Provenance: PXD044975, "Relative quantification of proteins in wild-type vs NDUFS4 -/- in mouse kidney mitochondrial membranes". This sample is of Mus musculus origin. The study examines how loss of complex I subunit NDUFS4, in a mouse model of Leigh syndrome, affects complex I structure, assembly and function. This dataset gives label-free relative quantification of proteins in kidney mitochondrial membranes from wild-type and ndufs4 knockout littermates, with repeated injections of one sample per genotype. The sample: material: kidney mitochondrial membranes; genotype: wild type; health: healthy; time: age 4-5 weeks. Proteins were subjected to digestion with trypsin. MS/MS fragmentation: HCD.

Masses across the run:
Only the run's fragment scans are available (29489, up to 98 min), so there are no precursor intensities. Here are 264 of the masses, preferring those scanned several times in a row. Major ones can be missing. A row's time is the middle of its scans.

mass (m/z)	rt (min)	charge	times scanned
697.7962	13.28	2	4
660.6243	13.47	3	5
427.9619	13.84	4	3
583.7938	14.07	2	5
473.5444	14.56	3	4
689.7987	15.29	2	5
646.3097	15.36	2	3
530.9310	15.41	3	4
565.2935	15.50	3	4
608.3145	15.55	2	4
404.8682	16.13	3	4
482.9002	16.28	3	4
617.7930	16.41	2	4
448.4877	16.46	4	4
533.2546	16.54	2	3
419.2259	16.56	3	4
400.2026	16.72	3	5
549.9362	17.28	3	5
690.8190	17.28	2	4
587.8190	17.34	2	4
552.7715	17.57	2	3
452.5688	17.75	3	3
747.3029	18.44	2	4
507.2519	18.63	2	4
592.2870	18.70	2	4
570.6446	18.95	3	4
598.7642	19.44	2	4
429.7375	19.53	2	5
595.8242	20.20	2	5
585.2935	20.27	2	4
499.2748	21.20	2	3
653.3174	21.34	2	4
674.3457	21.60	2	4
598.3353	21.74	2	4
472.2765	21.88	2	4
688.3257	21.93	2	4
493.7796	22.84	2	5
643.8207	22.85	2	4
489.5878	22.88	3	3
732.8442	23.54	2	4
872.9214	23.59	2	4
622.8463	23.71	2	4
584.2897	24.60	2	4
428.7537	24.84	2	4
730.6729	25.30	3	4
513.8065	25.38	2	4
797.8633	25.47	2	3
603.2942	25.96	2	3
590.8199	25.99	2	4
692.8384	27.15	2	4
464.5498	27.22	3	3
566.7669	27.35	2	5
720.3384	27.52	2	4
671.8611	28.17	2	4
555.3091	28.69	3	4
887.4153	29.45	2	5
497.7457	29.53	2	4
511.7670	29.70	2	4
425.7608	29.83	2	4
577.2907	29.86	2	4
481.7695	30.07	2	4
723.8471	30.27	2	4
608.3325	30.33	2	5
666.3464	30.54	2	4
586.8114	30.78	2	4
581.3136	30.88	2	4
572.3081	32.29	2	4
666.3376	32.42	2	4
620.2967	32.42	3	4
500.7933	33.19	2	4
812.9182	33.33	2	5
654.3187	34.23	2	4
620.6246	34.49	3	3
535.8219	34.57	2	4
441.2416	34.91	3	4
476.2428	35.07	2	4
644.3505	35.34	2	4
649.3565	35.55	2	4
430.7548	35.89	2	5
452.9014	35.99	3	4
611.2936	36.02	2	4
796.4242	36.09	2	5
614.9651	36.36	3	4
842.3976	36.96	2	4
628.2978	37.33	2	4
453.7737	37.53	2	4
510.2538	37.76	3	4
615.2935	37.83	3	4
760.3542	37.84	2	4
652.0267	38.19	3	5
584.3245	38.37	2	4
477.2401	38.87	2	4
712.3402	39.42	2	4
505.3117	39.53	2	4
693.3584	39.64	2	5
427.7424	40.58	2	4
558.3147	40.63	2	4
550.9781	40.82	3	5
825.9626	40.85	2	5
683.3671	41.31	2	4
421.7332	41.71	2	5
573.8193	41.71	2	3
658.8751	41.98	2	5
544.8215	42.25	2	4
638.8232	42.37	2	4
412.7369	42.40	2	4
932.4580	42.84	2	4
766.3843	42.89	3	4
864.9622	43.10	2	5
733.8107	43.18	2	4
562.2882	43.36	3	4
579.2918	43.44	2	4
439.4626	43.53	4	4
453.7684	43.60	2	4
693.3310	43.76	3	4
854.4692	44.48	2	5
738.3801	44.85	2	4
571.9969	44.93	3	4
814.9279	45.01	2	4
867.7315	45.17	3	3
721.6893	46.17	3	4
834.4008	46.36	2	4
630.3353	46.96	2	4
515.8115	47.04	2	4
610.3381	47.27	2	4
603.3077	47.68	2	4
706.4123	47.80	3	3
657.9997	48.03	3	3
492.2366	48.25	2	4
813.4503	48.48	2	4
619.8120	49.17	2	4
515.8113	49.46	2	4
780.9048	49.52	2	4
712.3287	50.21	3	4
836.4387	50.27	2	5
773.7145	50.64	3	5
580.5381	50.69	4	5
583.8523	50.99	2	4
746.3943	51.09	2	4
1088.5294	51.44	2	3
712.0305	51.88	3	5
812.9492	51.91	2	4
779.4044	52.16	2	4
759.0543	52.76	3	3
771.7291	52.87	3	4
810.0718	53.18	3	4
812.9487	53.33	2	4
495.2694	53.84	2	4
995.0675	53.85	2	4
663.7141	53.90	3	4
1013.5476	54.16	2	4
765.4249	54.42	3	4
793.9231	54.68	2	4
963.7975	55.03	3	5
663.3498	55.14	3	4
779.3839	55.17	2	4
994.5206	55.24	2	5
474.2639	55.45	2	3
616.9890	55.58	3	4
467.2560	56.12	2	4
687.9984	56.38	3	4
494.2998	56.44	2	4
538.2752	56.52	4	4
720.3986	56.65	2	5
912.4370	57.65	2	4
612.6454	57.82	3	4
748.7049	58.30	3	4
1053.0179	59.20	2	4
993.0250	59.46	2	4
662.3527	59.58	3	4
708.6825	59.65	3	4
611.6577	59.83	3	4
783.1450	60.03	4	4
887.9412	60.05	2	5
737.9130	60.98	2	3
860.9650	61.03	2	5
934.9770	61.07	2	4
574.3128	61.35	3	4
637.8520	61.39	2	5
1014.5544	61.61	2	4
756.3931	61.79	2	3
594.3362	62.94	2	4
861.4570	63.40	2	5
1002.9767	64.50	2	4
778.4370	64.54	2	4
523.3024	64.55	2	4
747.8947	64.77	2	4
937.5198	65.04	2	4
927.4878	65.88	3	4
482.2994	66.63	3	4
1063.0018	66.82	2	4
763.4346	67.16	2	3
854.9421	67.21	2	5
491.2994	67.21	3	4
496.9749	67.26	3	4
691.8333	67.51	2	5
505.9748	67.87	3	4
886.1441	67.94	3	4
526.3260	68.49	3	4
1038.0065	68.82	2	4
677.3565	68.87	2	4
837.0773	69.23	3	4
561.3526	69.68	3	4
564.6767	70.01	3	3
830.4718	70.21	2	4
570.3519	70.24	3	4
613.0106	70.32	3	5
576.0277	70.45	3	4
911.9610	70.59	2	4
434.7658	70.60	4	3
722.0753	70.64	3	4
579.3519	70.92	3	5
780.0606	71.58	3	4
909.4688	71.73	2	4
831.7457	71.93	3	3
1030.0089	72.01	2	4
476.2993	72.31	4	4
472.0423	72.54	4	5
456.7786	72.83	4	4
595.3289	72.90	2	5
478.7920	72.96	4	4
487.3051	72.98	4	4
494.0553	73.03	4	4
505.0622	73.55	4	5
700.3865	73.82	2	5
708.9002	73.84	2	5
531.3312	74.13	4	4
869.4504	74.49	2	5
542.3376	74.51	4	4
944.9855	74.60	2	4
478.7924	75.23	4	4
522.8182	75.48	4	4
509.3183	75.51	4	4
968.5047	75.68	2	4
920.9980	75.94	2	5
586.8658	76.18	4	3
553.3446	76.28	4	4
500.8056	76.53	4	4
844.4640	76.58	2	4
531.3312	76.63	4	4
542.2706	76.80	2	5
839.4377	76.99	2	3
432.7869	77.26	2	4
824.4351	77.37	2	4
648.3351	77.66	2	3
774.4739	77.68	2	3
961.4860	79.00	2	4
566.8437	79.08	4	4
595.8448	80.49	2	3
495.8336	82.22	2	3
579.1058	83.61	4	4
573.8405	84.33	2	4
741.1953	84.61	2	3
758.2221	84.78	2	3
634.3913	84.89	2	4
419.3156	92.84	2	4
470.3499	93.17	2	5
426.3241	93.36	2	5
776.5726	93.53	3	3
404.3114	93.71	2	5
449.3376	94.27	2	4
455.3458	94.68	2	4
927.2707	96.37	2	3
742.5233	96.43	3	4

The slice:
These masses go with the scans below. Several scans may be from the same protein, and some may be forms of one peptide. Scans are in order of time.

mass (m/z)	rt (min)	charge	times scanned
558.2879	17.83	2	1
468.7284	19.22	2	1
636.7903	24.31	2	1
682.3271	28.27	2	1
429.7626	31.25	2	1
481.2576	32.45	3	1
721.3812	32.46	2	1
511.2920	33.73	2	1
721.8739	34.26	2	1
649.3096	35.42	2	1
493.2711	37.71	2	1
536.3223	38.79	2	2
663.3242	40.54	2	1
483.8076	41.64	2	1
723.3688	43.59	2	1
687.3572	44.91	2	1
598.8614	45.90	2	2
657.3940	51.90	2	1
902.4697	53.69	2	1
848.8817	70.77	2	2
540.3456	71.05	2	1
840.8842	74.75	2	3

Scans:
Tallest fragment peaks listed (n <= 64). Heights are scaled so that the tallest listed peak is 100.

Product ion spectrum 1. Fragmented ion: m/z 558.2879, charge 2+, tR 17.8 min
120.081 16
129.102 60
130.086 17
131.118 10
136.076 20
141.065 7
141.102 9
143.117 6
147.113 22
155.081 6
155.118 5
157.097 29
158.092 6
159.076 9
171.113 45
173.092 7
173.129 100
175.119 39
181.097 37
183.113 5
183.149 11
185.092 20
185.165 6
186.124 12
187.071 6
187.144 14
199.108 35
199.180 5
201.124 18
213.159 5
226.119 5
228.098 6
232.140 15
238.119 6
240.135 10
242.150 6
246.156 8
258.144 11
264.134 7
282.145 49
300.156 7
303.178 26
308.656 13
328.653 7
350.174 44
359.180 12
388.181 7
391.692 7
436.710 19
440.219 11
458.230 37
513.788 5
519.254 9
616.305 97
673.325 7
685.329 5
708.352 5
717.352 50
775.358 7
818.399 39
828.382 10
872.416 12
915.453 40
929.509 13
Top hit: SLPTTPSEQR - confident
Source protein: Syntaxin-7 (Stx7, O70439)
Fragment matches: 175.119 (y1), 303.178 (y2), 519.254 (y4), 616.305 (y5), 308.656 (y5²⁺), 717.352 (y6), 359.180 (y6²⁺), 818.399 (y7), 915.453 (y8), 458.230 (y8²⁺), 201.124 (b2), 158.092 (y1-NH3), 350.174 (y6-H2O²⁺), 183.113 (b2-H2O), 173.129 (a2), 157.097 (internal PS-CO), 171.113 (internal PT-CO), 181.097 (internal PT-H2O), 185.092 (internal PS), 199.108 (internal PT), 282.145 (internal PTT-H2O), 300.156 (internal PTT)

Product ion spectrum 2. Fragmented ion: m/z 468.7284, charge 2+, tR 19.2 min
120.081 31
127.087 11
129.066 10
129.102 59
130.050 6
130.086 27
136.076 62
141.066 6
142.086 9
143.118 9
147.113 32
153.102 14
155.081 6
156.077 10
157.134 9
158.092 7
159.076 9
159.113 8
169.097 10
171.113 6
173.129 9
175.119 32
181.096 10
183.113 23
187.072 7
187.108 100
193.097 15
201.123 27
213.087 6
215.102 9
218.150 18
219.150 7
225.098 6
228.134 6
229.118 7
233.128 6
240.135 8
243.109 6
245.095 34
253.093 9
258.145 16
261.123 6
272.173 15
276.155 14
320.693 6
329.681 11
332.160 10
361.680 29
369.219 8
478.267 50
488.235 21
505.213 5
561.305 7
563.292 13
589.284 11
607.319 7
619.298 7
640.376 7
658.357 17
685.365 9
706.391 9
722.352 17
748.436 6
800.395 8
Top hit: DVPM[+15.9949]PYAK - confident
Source protein: Pyruvate dehydrogenase E1 component subunit beta, mitochondrial (Pdhb, Q9D051)
Fragment matches: 147.113 (y1), 218.150 (y2), 478.267 (y4), 722.352 (y6), 361.680 (y6²⁺), 215.102 (b2), 129.102 (y1-H2O), 130.086 (y1-NH3), 201.123 (y2-NH3), 561.305 (y5-CH4SO), 658.357 (y6-CH4SO), 329.681 (y6-CH4SO²⁺), 187.108 (a2), 332.160 (internal PYA), 505.213 (internal PM[+15.9949]PY), 136.076 (immonium Y)

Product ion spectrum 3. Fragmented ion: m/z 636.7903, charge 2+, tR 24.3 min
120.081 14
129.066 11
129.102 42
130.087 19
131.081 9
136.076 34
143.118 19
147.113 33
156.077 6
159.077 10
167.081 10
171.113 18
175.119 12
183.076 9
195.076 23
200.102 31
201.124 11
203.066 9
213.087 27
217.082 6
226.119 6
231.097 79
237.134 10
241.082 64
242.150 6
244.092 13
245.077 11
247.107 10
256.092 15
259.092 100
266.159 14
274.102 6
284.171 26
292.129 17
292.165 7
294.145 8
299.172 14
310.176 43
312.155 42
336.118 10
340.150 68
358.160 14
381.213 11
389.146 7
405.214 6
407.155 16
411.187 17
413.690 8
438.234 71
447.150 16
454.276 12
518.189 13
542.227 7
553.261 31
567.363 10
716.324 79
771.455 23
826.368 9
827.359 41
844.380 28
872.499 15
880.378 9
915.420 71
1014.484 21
Top hit: EEVAQYDGAYK - confident
Source protein: Pyruvate dehydrogenase E1 component subunit beta, mitochondrial (Pdhb, Q9D051)
Fragment matches: 147.113 (y1), 310.176 (y2), 381.213 (y3), 438.234 (y4), 553.261 (y5), 716.324 (y6), 844.380 (y7), 915.420 (y8), 1014.484 (y9), 259.092 (b2), 358.160 (b3), 129.102 (y1-H2O), 130.087 (y1-NH3), 292.165 (y2-H2O), 826.368 (y7-H2O), 827.359 (y7-NH3), 413.690 (y7-H2O²⁺), 241.082 (b2-H2O), 340.150 (b3-H2O), 411.187 (b4-H2O), 231.097 (a2), 129.066 (internal GA), 143.118 (internal VA-CO), 171.113 (internal VA), 200.102 (internal AQ), 244.092 (internal DGA), 292.129 (internal QY), 299.172 (internal VAQ), 336.118 (internal YDG), 407.155 (internal QYD), 136.076 (immonium Y)

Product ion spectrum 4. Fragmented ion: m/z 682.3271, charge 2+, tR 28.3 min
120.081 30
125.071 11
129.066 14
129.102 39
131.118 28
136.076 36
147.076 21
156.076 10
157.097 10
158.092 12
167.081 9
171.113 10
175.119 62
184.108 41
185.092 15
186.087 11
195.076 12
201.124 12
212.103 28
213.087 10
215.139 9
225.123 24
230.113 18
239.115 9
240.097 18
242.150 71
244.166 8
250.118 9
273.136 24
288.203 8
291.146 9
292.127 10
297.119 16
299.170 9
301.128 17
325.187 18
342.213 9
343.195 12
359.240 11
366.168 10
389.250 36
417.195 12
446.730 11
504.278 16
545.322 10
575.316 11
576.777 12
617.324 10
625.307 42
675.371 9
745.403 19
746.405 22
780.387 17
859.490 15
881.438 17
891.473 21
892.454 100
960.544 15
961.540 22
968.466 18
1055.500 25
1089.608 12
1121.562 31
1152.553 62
Top hit: NPPSSTYEEALR - confident
Source protein: Regulator of microtubule dynamics protein 1 (Rmdn1, Q9DCV4)
Fragment matches: 175.119 (y1), 288.203 (y2), 359.240 (y3), 617.324 (y5), 780.387 (y6), 881.438 (y7), 968.466 (y8), 1055.500 (y9), 1152.553 (y10), 576.777 (y10²⁺), 625.307 (y11²⁺), 212.103 (b2), 158.092 (y1-NH3), 342.213 (y3-NH3), 195.076 (b2-NH3), 291.146 (b3-H2O), 292.127 (b3-NH3), 184.108 (a2), 136.076 (immonium Y)

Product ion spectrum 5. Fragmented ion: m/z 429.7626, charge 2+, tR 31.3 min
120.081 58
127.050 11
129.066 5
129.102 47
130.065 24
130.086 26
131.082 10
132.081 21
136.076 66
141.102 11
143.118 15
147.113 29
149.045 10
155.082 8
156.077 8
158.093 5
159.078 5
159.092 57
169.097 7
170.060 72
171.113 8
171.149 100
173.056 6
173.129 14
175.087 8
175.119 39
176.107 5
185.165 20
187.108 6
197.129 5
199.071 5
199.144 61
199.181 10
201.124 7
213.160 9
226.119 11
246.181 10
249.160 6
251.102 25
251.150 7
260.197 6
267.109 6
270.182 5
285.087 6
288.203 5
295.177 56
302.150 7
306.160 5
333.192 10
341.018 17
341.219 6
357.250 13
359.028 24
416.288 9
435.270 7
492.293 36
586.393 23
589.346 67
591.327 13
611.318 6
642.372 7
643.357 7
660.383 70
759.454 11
Top hit: VVAPGFIR - confident
Source protein: 3-oxoacyl-[acyl-carrier-protein] reductase (Cbr4, Q91VT4)
Fragment matches: 175.119 (y1), 288.203 (y2), 435.270 (y3), 492.293 (y4), 589.346 (y5), 295.177 (y5²⁺), 660.383 (y6), 759.454 (y7), 199.144 (b2), 270.182 (b3), 158.093 (y1-NH3), 643.357 (y6-NH3), 171.149 (a2), 141.102 (internal AP-CO), 143.118 (internal VA-CO), 155.082 (internal PG), 169.097 (internal AP), 171.113 (internal VA), 226.119 (internal APG), 302.150 (internal PGF), 120.081 (immonium F)

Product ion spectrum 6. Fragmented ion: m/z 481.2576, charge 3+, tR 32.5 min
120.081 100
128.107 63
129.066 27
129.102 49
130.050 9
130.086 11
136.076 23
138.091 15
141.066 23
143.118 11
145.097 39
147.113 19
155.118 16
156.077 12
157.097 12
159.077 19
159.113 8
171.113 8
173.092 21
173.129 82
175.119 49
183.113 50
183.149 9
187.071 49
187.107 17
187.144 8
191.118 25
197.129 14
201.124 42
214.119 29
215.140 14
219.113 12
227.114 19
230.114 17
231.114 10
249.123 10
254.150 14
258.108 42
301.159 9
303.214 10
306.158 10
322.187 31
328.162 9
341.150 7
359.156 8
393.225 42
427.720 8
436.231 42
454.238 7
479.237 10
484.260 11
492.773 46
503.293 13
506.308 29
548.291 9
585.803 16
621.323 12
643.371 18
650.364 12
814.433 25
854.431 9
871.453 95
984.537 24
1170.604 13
Top hit: VTAGELGGNHLAFR - confident
Source protein: 3-oxoacyl-[acyl-carrier-protein] reductase (Cbr4, Q91VT4)
Fragment matches: 175.119 (y1), 322.187 (y2), 393.225 (y3), 506.308 (y4), 643.371 (y5), 814.433 (y7), 871.453 (y8), 436.231 (y8²⁺), 984.537 (y9), 492.773 (y9²⁺), 1170.604 (y11), 585.803 (y11²⁺), 621.323 (y12²⁺), 201.124 (b2), 854.431 (y8-NH3), 427.720 (y8-NH3²⁺), 484.260 (y9-NH3²⁺), 548.291 (y10-H2O²⁺), 183.113 (b2-H2O), 254.150 (b3-H2O), 173.129 (a2), 129.066 (internal AG), 143.118 (internal LG-CO), 145.097 (internal TA-CO), 159.077 (internal GE-CO), 171.113 (internal LG), 173.092 (internal TA), 187.071 (internal GE), 191.118 (internal AF-CO), 219.113 (internal AF), 230.114 (internal TAG), 258.108 (internal AGE), 359.156 (internal TAGE), 120.081 (immonium F)

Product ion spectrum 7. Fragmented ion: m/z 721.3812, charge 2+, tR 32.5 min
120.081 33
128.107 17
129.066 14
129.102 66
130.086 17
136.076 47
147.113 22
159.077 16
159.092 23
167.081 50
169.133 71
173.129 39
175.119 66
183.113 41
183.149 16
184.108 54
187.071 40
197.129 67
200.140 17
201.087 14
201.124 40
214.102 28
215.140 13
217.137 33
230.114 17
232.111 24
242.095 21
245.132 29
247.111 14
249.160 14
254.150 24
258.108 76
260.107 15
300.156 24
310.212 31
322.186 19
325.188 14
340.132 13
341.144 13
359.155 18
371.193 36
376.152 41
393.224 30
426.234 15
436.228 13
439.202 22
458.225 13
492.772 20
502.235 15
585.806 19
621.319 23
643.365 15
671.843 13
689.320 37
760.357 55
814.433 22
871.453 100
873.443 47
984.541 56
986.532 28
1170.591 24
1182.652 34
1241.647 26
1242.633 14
Same neutral mass as scan 6, in a different charge state and at about the same time. Recurring here: that scan's y7, y8, y8²⁺, y9, y9²⁺, y11, y11²⁺ and y12²⁺.
Top hit: VTAGELGGNHLAFR - confident
Source protein: 3-oxoacyl-[acyl-carrier-protein] reductase (Cbr4, Q91VT4)
Fragment matches: 175.119 (y1), 322.186 (y2), 393.224 (y3), 643.365 (y5), 814.433 (y7), 871.453 (y8), 436.228 (y8²⁺), 984.541 (y9), 492.772 (y9²⁺), 1170.591 (y11), 585.806 (y11²⁺), 1241.647 (y12), 621.319 (y12²⁺), 671.843 (y13²⁺), 201.124 (b2), 458.225 (b5), 183.113 (b2-H2O), 254.150 (b3-H2O), 173.129 (a2), 230.114 (internal TAG), 258.108 (internal AGE), 300.156 (internal GEL), 359.155 (internal TAGE), 371.193 (internal AGEL), 120.081 (immonium F)

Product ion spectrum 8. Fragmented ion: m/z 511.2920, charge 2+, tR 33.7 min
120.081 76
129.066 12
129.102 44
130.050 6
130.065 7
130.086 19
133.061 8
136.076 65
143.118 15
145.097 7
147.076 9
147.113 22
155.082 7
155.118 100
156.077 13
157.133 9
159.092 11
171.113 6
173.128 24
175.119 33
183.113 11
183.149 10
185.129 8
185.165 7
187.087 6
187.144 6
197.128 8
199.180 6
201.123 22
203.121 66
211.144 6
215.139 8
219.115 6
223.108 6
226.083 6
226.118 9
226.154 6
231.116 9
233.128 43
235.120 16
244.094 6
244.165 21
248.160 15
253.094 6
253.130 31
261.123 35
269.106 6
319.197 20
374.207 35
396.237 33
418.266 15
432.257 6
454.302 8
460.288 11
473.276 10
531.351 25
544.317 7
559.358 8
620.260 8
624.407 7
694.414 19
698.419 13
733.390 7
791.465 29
Top hit: VMPYLVATK - confident
Source protein: Very-long-chain 3-oxoacyl-CoA reductase (Hsd17b12, O70503)
Fragment matches: 147.113 (y1), 248.160 (y2), 319.197 (y3), 418.266 (y4), 531.351 (y5), 694.414 (y6), 791.465 (y7), 396.237 (y7²⁺), 231.116 (b2), 129.102 (y1-H2O), 130.086 (y1-NH3), 201.123 (y4-NH3²⁺), 203.121 (a2), 374.207 (internal PYL), 473.276 (internal PYLV), 136.076 (immonium Y)

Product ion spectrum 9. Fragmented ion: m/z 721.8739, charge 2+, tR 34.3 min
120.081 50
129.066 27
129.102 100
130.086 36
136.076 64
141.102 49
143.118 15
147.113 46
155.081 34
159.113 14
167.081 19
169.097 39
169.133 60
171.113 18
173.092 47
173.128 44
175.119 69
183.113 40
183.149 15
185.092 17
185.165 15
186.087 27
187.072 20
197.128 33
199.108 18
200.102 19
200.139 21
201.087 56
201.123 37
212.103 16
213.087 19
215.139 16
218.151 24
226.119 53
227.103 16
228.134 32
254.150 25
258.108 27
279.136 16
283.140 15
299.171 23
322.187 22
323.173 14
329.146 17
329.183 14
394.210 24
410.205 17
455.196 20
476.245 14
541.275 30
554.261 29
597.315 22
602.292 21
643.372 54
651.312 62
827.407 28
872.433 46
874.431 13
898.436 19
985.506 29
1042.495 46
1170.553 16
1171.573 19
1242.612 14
Compared with scan 6, this peptide measures about 0.98 Da heavier. Recurring here: scan 6's b2, y1, y2 and y5. Shifted by that mass: scan 6's y8 to 872.433, y9 to 985.506, y11 to 1171.573.
Top hit: VTAGELGGN[+0.9840]HLAFR - confident
Source protein: 3-oxoacyl-[acyl-carrier-protein] reductase (Cbr4, Q91VT4)
Fragment matches: 175.119 (y1), 322.187 (y2), 643.372 (y5), 872.433 (y8), 985.506 (y9), 1171.573 (y11), 1242.612 (y12), 201.123 (b2), 329.183 (b4), 183.113 (b2-H2O), 254.150 (b3-H2O), 173.128 (a2), 228.134 (internal LGG), 258.108 (internal AGE), 120.081 (immonium F)

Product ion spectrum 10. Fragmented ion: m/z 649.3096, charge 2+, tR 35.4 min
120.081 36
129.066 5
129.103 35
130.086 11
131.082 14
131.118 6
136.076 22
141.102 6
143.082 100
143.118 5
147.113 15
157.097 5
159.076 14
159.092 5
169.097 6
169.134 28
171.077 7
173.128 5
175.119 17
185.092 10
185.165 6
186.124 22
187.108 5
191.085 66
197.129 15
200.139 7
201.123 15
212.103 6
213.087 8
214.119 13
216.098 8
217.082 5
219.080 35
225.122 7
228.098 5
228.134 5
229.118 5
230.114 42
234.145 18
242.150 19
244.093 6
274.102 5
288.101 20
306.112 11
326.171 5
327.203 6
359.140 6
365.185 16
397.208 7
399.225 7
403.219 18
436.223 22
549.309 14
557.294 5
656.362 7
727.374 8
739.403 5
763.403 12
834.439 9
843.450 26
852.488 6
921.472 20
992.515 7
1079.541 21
Top hit: SMSASADVLAMSK - confident
Source protein: Cytochrome b-c1 complex subunit Rieske, mitochondrial (Uqcrfs1, Q9CR68)
Fragment matches: 147.113 (y1), 234.145 (y2), 365.185 (y3), 436.223 (y4), 549.309 (y5), 763.403 (y7), 834.439 (y8), 921.472 (y9), 992.515 (y10), 1079.541 (y11), 219.080 (b2), 306.112 (b3), 129.103 (y1-H2O), 130.086 (y1-NH3), 288.101 (b3-H2O), 359.140 (b4-H2O), 191.085 (a2), 212.103 (internal ASA-H2O), 230.114 (internal ASA), 274.102 (internal SAD), 399.225 (internal ADVL)

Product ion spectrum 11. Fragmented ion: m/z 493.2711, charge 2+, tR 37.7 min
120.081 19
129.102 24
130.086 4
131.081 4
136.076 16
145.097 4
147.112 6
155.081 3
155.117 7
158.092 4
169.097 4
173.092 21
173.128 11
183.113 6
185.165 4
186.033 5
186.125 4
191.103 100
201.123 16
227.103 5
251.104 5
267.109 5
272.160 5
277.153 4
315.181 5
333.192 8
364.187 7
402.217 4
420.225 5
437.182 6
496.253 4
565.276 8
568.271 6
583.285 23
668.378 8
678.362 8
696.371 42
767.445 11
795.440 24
Top hit: KGFSYLVTA - confident
Source protein: Cytochrome b-c1 complex subunit Rieske, mitochondrial (Uqcrfs1, Q9CR68)
Fragment matches: 191.103 (y2), 186.125 (b2), 333.192 (b3), 420.225 (b4), 583.285 (b5), 696.371 (b6), 795.440 (b7), 173.092 (y2-H2O), 272.160 (y3-H2O), 169.097 (b2-NH3), 315.181 (b3-H2O), 402.217 (b4-H2O), 565.276 (b5-H2O), 678.362 (b6-H2O), 668.378 (a6), 767.445 (a7), 173.128 (internal VT-CO), 183.113 (internal VT-H2O), 201.123 (internal VT), 251.104 (internal SY), 277.153 (internal YL), 364.187 (internal SYL), 120.081 (immonium F), 136.076 (immonium Y)

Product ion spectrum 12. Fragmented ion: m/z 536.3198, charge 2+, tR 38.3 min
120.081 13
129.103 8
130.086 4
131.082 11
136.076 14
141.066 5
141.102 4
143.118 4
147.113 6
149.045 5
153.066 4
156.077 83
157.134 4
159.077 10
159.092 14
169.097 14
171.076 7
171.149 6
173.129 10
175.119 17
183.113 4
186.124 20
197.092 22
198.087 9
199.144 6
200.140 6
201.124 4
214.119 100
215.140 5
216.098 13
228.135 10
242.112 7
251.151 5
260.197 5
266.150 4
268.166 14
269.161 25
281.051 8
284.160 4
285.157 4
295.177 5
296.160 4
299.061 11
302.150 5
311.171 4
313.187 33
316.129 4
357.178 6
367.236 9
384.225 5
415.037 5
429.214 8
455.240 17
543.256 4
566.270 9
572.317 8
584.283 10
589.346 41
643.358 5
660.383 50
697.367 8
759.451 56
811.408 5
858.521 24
Relative to scan 5, the neutral mass is about 213.11 Da heavier. Shared peaks include scan 5's y1, y5, y5²⁺, y6 and y7.
Top hit: VNVVAPGFIR - confident
Source protein: 3-oxoacyl-[acyl-carrier-protein] reductase (Cbr4, Q91VT4)
Fragment matches: 175.119 (y1), 589.346 (y5), 295.177 (y5²⁺), 660.383 (y6), 759.451 (y7), 858.521 (y8), 214.119 (b2), 313.187 (b3), 572.317 (y5-NH3), 643.358 (y6-NH3), 197.092 (b2-NH3), 296.160 (b3-NH3), 186.124 (a2), 141.102 (internal AP-CO), 169.097 (internal AP), 171.149 (internal VV-CO), 199.144 (internal VV), 268.166 (internal VAP), 302.150 (internal PGF), 367.236 (internal VVAP), 384.225 (internal NVVA), 120.081 (immonium F)

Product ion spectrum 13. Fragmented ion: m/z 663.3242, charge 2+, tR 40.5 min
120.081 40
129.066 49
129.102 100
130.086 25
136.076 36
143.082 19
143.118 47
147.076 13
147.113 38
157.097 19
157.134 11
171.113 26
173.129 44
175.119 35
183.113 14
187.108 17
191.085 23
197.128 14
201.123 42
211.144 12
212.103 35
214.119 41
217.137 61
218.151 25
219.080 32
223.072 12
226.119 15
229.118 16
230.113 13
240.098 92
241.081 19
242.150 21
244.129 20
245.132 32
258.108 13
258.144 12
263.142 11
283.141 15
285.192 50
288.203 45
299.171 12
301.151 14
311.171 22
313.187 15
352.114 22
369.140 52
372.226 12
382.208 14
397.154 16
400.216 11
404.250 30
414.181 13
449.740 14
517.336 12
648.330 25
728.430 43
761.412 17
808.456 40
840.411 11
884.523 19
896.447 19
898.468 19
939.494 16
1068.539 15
Top hit: EQEMGSFLSVAK - confident
Source protein: Cytosol aminopeptidase (Lap3, Q9CPY7)
Fragment matches: 147.113 (y1), 218.151 (y2), 404.250 (y4), 517.336 (y5), 808.456 (y8), 939.494 (y9), 1068.539 (y10), 258.108 (b2), 129.102 (y1-H2O), 130.086 (y1-NH3), 201.123 (y2-NH3), 240.098 (b2-H2O), 241.081 (b2-NH3), 369.140 (b3-H2O), 230.113 (a2), 258.144 (internal SVA), 120.081 (immonium F)

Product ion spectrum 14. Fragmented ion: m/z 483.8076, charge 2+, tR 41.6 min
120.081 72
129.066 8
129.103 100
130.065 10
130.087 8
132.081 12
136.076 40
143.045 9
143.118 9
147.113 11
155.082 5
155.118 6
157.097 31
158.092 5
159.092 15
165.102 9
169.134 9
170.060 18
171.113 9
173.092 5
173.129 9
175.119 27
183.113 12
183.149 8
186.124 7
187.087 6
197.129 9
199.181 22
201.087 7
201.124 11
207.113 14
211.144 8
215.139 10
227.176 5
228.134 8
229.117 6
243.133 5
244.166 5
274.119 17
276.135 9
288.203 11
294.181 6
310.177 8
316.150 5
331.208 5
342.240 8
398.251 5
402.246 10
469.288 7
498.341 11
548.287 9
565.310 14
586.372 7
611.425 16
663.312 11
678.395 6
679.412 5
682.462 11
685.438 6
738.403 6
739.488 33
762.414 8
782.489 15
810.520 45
Top hit: GVAGALRPLL - confident
Source protein: Cytochrome b-c1 complex subunit Rieske, mitochondrial (Uqcrfs1, Q9CR68)
Fragment matches: 342.240 (y3), 498.341 (y4), 611.425 (y5), 682.462 (y6), 739.488 (y7), 810.520 (y8), 157.097 (b2), 228.134 (b3), 227.176 (y2-H2O), 129.103 (a2), 398.251 (internal GALR)

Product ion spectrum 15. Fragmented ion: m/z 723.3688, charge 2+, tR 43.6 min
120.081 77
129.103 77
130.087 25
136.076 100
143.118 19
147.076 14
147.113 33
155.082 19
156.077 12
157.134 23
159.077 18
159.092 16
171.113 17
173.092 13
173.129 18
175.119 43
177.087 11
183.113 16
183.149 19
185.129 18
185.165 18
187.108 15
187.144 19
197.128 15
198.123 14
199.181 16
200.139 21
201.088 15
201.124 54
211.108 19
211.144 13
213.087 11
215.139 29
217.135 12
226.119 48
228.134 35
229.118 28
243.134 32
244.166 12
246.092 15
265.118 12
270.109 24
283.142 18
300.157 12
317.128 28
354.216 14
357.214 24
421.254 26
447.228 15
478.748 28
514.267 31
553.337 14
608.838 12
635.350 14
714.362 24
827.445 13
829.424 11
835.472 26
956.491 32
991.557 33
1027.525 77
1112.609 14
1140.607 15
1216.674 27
Top hit: TIRPMDIEAIEAS - confident
Source protein: Pyruvate dehydrogenase E1 component subunit beta, mitochondrial (Pdhb, Q9D051)
Fragment matches: 177.087 (y2), 215.139 (b2), 714.362 (b6), 827.445 (b7), 956.491 (b8), 478.748 (b8²⁺), 1027.525 (b9), 514.267 (b9²⁺), 1140.607 (b10), 159.077 (y2-H2O), 197.128 (b2-H2O), 354.216 (b3-NH3), 187.144 (a2), 1112.609 (a10)

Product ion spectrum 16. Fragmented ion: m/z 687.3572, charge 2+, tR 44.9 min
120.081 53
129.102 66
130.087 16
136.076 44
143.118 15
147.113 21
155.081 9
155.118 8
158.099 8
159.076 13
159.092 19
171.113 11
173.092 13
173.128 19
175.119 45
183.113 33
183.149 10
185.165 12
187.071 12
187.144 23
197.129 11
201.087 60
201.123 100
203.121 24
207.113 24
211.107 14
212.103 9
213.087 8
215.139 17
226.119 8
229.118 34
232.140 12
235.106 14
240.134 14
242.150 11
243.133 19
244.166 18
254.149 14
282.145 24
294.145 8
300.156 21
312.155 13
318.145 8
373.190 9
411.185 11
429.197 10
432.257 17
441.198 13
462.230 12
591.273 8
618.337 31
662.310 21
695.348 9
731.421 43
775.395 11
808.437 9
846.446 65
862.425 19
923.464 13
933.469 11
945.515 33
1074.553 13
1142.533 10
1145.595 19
Top hit: EVAEVN[+0.9840]LWGTVR - confident
Source protein: D-beta-hydroxybutyrate dehydrogenase, mitochondrial (Bdh1, Q80XN0)
Fragment matches: 175.119 (y1), 432.257 (y4), 618.337 (y5), 731.421 (y6), 846.446 (y7), 945.515 (y8), 1074.553 (y9), 1145.595 (y10), 229.118 (b2), 300.156 (b3), 429.197 (b4), 211.107 (b2-H2O), 282.145 (b3-H2O), 411.185 (b4-H2O), 201.123 (a2), 159.092 (immonium W)

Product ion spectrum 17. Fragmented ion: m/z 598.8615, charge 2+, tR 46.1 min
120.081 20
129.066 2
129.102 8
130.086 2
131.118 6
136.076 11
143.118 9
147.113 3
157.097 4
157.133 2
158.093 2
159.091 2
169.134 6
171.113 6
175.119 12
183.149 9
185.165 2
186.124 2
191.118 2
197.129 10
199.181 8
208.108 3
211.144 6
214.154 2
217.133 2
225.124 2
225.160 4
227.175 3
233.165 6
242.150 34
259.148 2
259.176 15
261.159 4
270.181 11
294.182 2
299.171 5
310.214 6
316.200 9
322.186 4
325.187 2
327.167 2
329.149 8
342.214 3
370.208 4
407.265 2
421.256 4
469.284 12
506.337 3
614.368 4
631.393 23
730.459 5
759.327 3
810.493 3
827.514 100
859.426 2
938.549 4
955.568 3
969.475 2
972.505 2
Top hit: AGLQPVPIVFR - confident
Source protein: Pyruvate dehydrogenase E1 component subunit beta, mitochondrial (Pdhb, Q9D051)
Fragment matches: 175.119 (y1), 322.186 (y2), 421.256 (y3), 631.393 (y5), 316.200 (y5²⁺), 730.459 (y6), 827.514 (y7), 955.568 (y8), 129.066 (b2), 242.150 (b3), 370.208 (b4), 158.093 (y1-NH3), 614.368 (y5-NH3), 810.493 (y7-NH3), 938.549 (y8-NH3), 214.154 (a3), 342.214 (a4), 143.118 (internal GL-CO), 169.134 (internal PV-CO), 171.113 (internal GL), 183.149 (internal PI-CO), 197.129 (internal PV), 211.144 (internal PI), 294.182 (internal PVP), 299.171 (internal GLQ), 310.214 (internal VPI), 325.187 (internal QPV), 407.265 (internal PVPI), 506.337 (internal PVPIV), 120.081 (immonium F)

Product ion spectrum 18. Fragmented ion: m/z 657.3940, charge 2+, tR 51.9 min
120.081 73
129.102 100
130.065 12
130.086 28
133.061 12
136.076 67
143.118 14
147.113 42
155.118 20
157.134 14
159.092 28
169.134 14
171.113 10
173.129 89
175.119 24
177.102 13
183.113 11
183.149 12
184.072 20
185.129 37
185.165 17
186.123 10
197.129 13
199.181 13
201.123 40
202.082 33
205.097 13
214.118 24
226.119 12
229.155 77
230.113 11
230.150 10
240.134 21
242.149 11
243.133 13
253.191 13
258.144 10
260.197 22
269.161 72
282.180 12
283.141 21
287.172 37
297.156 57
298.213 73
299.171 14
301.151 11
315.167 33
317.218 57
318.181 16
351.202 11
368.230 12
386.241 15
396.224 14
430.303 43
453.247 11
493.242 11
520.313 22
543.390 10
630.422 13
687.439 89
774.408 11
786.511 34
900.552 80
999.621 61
Top hit: GGSIVNVGSIIGLK - confident
Source protein: 3-oxoacyl-[acyl-carrier-protein] reductase (Cbr4, Q91VT4)
Fragment matches: 147.113 (y1), 260.197 (y2), 317.218 (y3), 430.303 (y4), 543.390 (y5), 630.422 (y6), 687.439 (y7), 786.511 (y8), 900.552 (y9), 999.621 (y10), 202.082 (b3), 315.167 (b4), 129.102 (y1-H2O), 130.086 (y1-NH3), 184.072 (b3-H2O), 297.156 (b4-H2O), 396.224 (b5-H2O), 287.172 (a4), 240.134 (internal GSI-H2O), 258.144 (internal GSI)

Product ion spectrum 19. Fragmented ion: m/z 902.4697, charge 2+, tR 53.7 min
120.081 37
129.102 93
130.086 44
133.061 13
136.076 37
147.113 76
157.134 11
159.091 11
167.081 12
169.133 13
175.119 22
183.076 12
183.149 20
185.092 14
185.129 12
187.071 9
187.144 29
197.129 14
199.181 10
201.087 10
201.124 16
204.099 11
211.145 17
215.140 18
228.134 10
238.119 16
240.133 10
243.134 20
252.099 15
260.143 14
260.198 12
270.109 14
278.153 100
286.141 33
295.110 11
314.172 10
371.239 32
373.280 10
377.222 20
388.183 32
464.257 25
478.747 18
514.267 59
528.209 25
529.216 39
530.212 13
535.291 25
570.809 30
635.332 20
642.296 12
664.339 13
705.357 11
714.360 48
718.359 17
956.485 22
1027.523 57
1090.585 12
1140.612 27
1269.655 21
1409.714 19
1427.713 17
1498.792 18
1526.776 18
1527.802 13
Relative to scan 15, the neutral mass is about 358.20 Da heavier. Recurring here: that scan's b2, b6, b8, b8²⁺, b9, b9²⁺ and b10. Shifted by that mass: scan 15's y2 to 535.291 (y5 here).
Top hit: TIRPMDIEAIEASVMK - confident
Source protein: Pyruvate dehydrogenase E1 component subunit beta, mitochondrial (Pdhb, Q9D051)
Fragment matches: 147.113 (y1), 278.153 (y2), 377.222 (y3), 464.257 (y4), 535.291 (y5), 664.339 (y6), 1090.585 (y10), 215.140 (b2), 371.239 (b3), 714.360 (b6), 956.485 (b8), 478.747 (b8²⁺), 1027.523 (b9), 514.267 (b9²⁺), 1140.612 (b10), 570.809 (b10²⁺), 1269.655 (b11), 635.332 (b11²⁺), 1427.713 (b13), 1526.776 (b14), 129.102 (y1-H2O), 130.086 (y1-NH3), 260.143 (y2-H2O), 197.129 (b2-H2O), 1409.714 (b13-H2O), 705.357 (b13-H2O²⁺), 187.144 (a2), 1498.792 (a14), 157.134 (internal AI-CO), 183.076 (internal EA-H2O), 185.129 (internal AI), 201.087 (internal EA), 243.134 (internal IE), 314.172 (internal IEA)

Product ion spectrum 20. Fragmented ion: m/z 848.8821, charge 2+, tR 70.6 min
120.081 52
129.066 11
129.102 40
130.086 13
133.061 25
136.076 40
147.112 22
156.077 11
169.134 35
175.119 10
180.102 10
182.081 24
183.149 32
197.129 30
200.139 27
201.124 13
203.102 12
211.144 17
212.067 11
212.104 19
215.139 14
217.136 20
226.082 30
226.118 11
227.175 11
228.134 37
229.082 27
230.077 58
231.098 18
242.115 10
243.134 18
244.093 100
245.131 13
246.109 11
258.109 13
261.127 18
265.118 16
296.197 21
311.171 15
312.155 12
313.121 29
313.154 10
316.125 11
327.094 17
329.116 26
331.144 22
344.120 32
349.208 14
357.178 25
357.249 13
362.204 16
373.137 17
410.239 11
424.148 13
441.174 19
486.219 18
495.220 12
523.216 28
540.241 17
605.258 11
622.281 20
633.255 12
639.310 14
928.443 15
Top hit: DNNPVVM[+15.9949]LENELMY - tentative; DNNPVVMLENELM[+15.9949]Y - tentative
Positional isomers that this scan does not fully resolve.
Source protein: Pyruvate dehydrogenase E1 component subunit beta, mitochondrial (Pdhb, Q9D051)
Fragment matches (best match): 182.081 (y1), 313.121 (y2), 230.077 (b2), 344.120 (b3), 441.174 (b4), 540.241 (b5), 639.310 (b6), 212.067 (b2-H2O), 327.094 (b3-NH3), 424.148 (b4-NH3), 523.216 (b5-NH3), 622.281 (b6-NH3), 316.125 (a3), 296.197 (internal PVV), 311.171 (internal NPV), 357.178 (internal LEN), 373.137 (internal ENE), 410.239 (internal NPVV), 486.219 (internal LENE), 136.076 (immonium Y)

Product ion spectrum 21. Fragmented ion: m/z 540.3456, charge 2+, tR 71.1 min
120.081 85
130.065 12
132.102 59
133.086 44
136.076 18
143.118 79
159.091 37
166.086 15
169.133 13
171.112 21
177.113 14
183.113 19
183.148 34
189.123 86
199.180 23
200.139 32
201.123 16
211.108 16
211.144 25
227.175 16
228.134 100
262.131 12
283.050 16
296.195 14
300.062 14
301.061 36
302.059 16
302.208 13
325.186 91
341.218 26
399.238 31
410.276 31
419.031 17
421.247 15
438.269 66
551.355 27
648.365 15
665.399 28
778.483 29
Top hit: LNLPINIIGL - confident
Source protein: Cytosol aminopeptidase (Lap3, Q9CPY7)
Fragment matches: 132.102 (y1), 189.123 (y2), 302.208 (y3), 228.134 (b2), 341.218 (b3), 438.269 (b4), 551.355 (b5), 665.399 (b6), 778.483 (b7), 171.112 (y2-H2O), 211.108 (b2-NH3), 421.247 (b4-NH3), 200.139 (a2), 410.276 (a4), 183.148 (internal LP-CO), 199.180 (internal II-CO), 211.144 (internal LP), 227.175 (internal II), 325.186 (internal NLP)

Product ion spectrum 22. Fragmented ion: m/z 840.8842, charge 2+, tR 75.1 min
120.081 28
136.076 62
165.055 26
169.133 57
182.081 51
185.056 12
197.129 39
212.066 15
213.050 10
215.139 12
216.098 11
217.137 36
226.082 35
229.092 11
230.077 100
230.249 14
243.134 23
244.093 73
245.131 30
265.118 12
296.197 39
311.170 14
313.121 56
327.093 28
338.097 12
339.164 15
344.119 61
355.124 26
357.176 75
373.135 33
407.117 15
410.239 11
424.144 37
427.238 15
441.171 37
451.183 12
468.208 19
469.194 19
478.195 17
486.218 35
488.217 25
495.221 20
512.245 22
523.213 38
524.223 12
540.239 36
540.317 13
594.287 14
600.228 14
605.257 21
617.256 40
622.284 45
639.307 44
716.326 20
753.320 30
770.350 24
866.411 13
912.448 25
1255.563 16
Top hit: DNNPVVMLENELMY - confident
Source protein: Pyruvate dehydrogenase E1 component subunit beta, mitochondrial (Pdhb, Q9D051)
Fragment matches: 182.081 (y1), 313.121 (y2), 230.077 (b2), 344.119 (b3), 441.171 (b4), 540.239 (b5), 639.307 (b6), 770.350 (b7), 1255.563 (b11), 212.066 (b2-H2O), 213.050 (b2-NH3), 327.093 (b3-NH3), 424.144 (b4-NH3), 523.213 (b5-NH3), 622.284 (b6-NH3), 753.320 (b7-NH3), 866.411 (b8-NH3), 512.245 (a5), 169.133 (internal PV-CO), 197.129 (internal PV), 215.139 (internal LE-CO), 216.098 (internal EN-CO), 217.137 (internal ML-CO), 226.082 (internal EN-H2O), 229.092 (internal NN), 243.134 (internal LE), 244.093 (internal EN), 245.131 (internal ML), 296.197 (internal PVV), 311.170 (internal NPV), 339.164 (internal LEN-H2O), 355.124 (internal ENE-H2O), 357.176 (internal LEN), 373.135 (internal ENE), 410.239 (internal NPVV), 427.238 (internal PVVM), 486.218 (internal LENE), 488.217 (internal MLEN), 540.317 (internal PVVML), 136.076 (immonium Y)

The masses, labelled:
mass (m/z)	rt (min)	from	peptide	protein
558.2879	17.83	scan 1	SLPTTPSEQR	Stx7
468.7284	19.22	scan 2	DVPM[+15.9949]PYAK	Pdhb
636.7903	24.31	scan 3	EEVAQYDGAYK	Pdhb
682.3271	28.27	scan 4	NPPSSTYEEALR	Rmdn1
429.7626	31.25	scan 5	VVAPGFIR	Cbr4
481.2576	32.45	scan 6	VTAGELGGNHLAFR	Cbr4
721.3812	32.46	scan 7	VTAGELGGNHLAFR	Cbr4
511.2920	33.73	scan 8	VMPYLVATK	Hsd17b12
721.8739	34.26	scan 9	VTAGELGGN[+0.9840]HLAFR	Cbr4
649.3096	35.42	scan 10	SMSASADVLAMSK	Uqcrfs1
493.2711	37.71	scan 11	KGFSYLVTA	Uqcrfs1
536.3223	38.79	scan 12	VNVVAPGFIR	Cbr4
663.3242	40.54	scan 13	EQEMGSFLSVAK	Lap3
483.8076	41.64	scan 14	GVAGALRPLL	Uqcrfs1
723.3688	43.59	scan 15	TIRPMDIEAIEAS	Pdhb
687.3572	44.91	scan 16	EVAEVN[+0.9840]LWGTVR	Bdh1
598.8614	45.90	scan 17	AGLQPVPIVFR	Pdhb
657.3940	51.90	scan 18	GGSIVNVGSIIGLK	Cbr4
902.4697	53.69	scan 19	TIRPMDIEAIEASVMK	Pdhb
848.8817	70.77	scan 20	DNNPVVM[+15.9949]LENELMY (site uncertain)	Pdhb
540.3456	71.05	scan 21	LNLPINIIGL	Lap3
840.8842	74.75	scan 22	DNNPVVMLENELMY	Pdhb

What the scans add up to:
- Scans 2, 3, 15, 17, 19, 20 and 22: 6 peptides of Pyruvate dehydrogenase E1 component subunit beta, mitochondrial (Pdhb, Q9D051). These scans cover residues 58-68, 135-145, 193-206, 270-285 and 329-336 of its 359 residues.
- Scans 5, 6, 7, 9, 12 and 18: 4 peptides of 3-oxoacyl-[acyl-carrier-protein] reductase (Cbr4, Q91VT4). These scans cover residues 41-54, 126-139 and 172-181 of its 236 residues.
- Scans 10, 11 and 14: 3 peptides of Cytochrome b-c1 complex subunit Rieske, mitochondrial (Uqcrfs1, Q9CR68). These scans cover residues 21-30, 111-119 and 139-151 of its 274 residues.
- Scans 13 and 21: 2 peptides of Cytosol aminopeptidase (Lap3, Q9CPY7). These scans cover residues 242-253 and 322-331 of its 519 residues.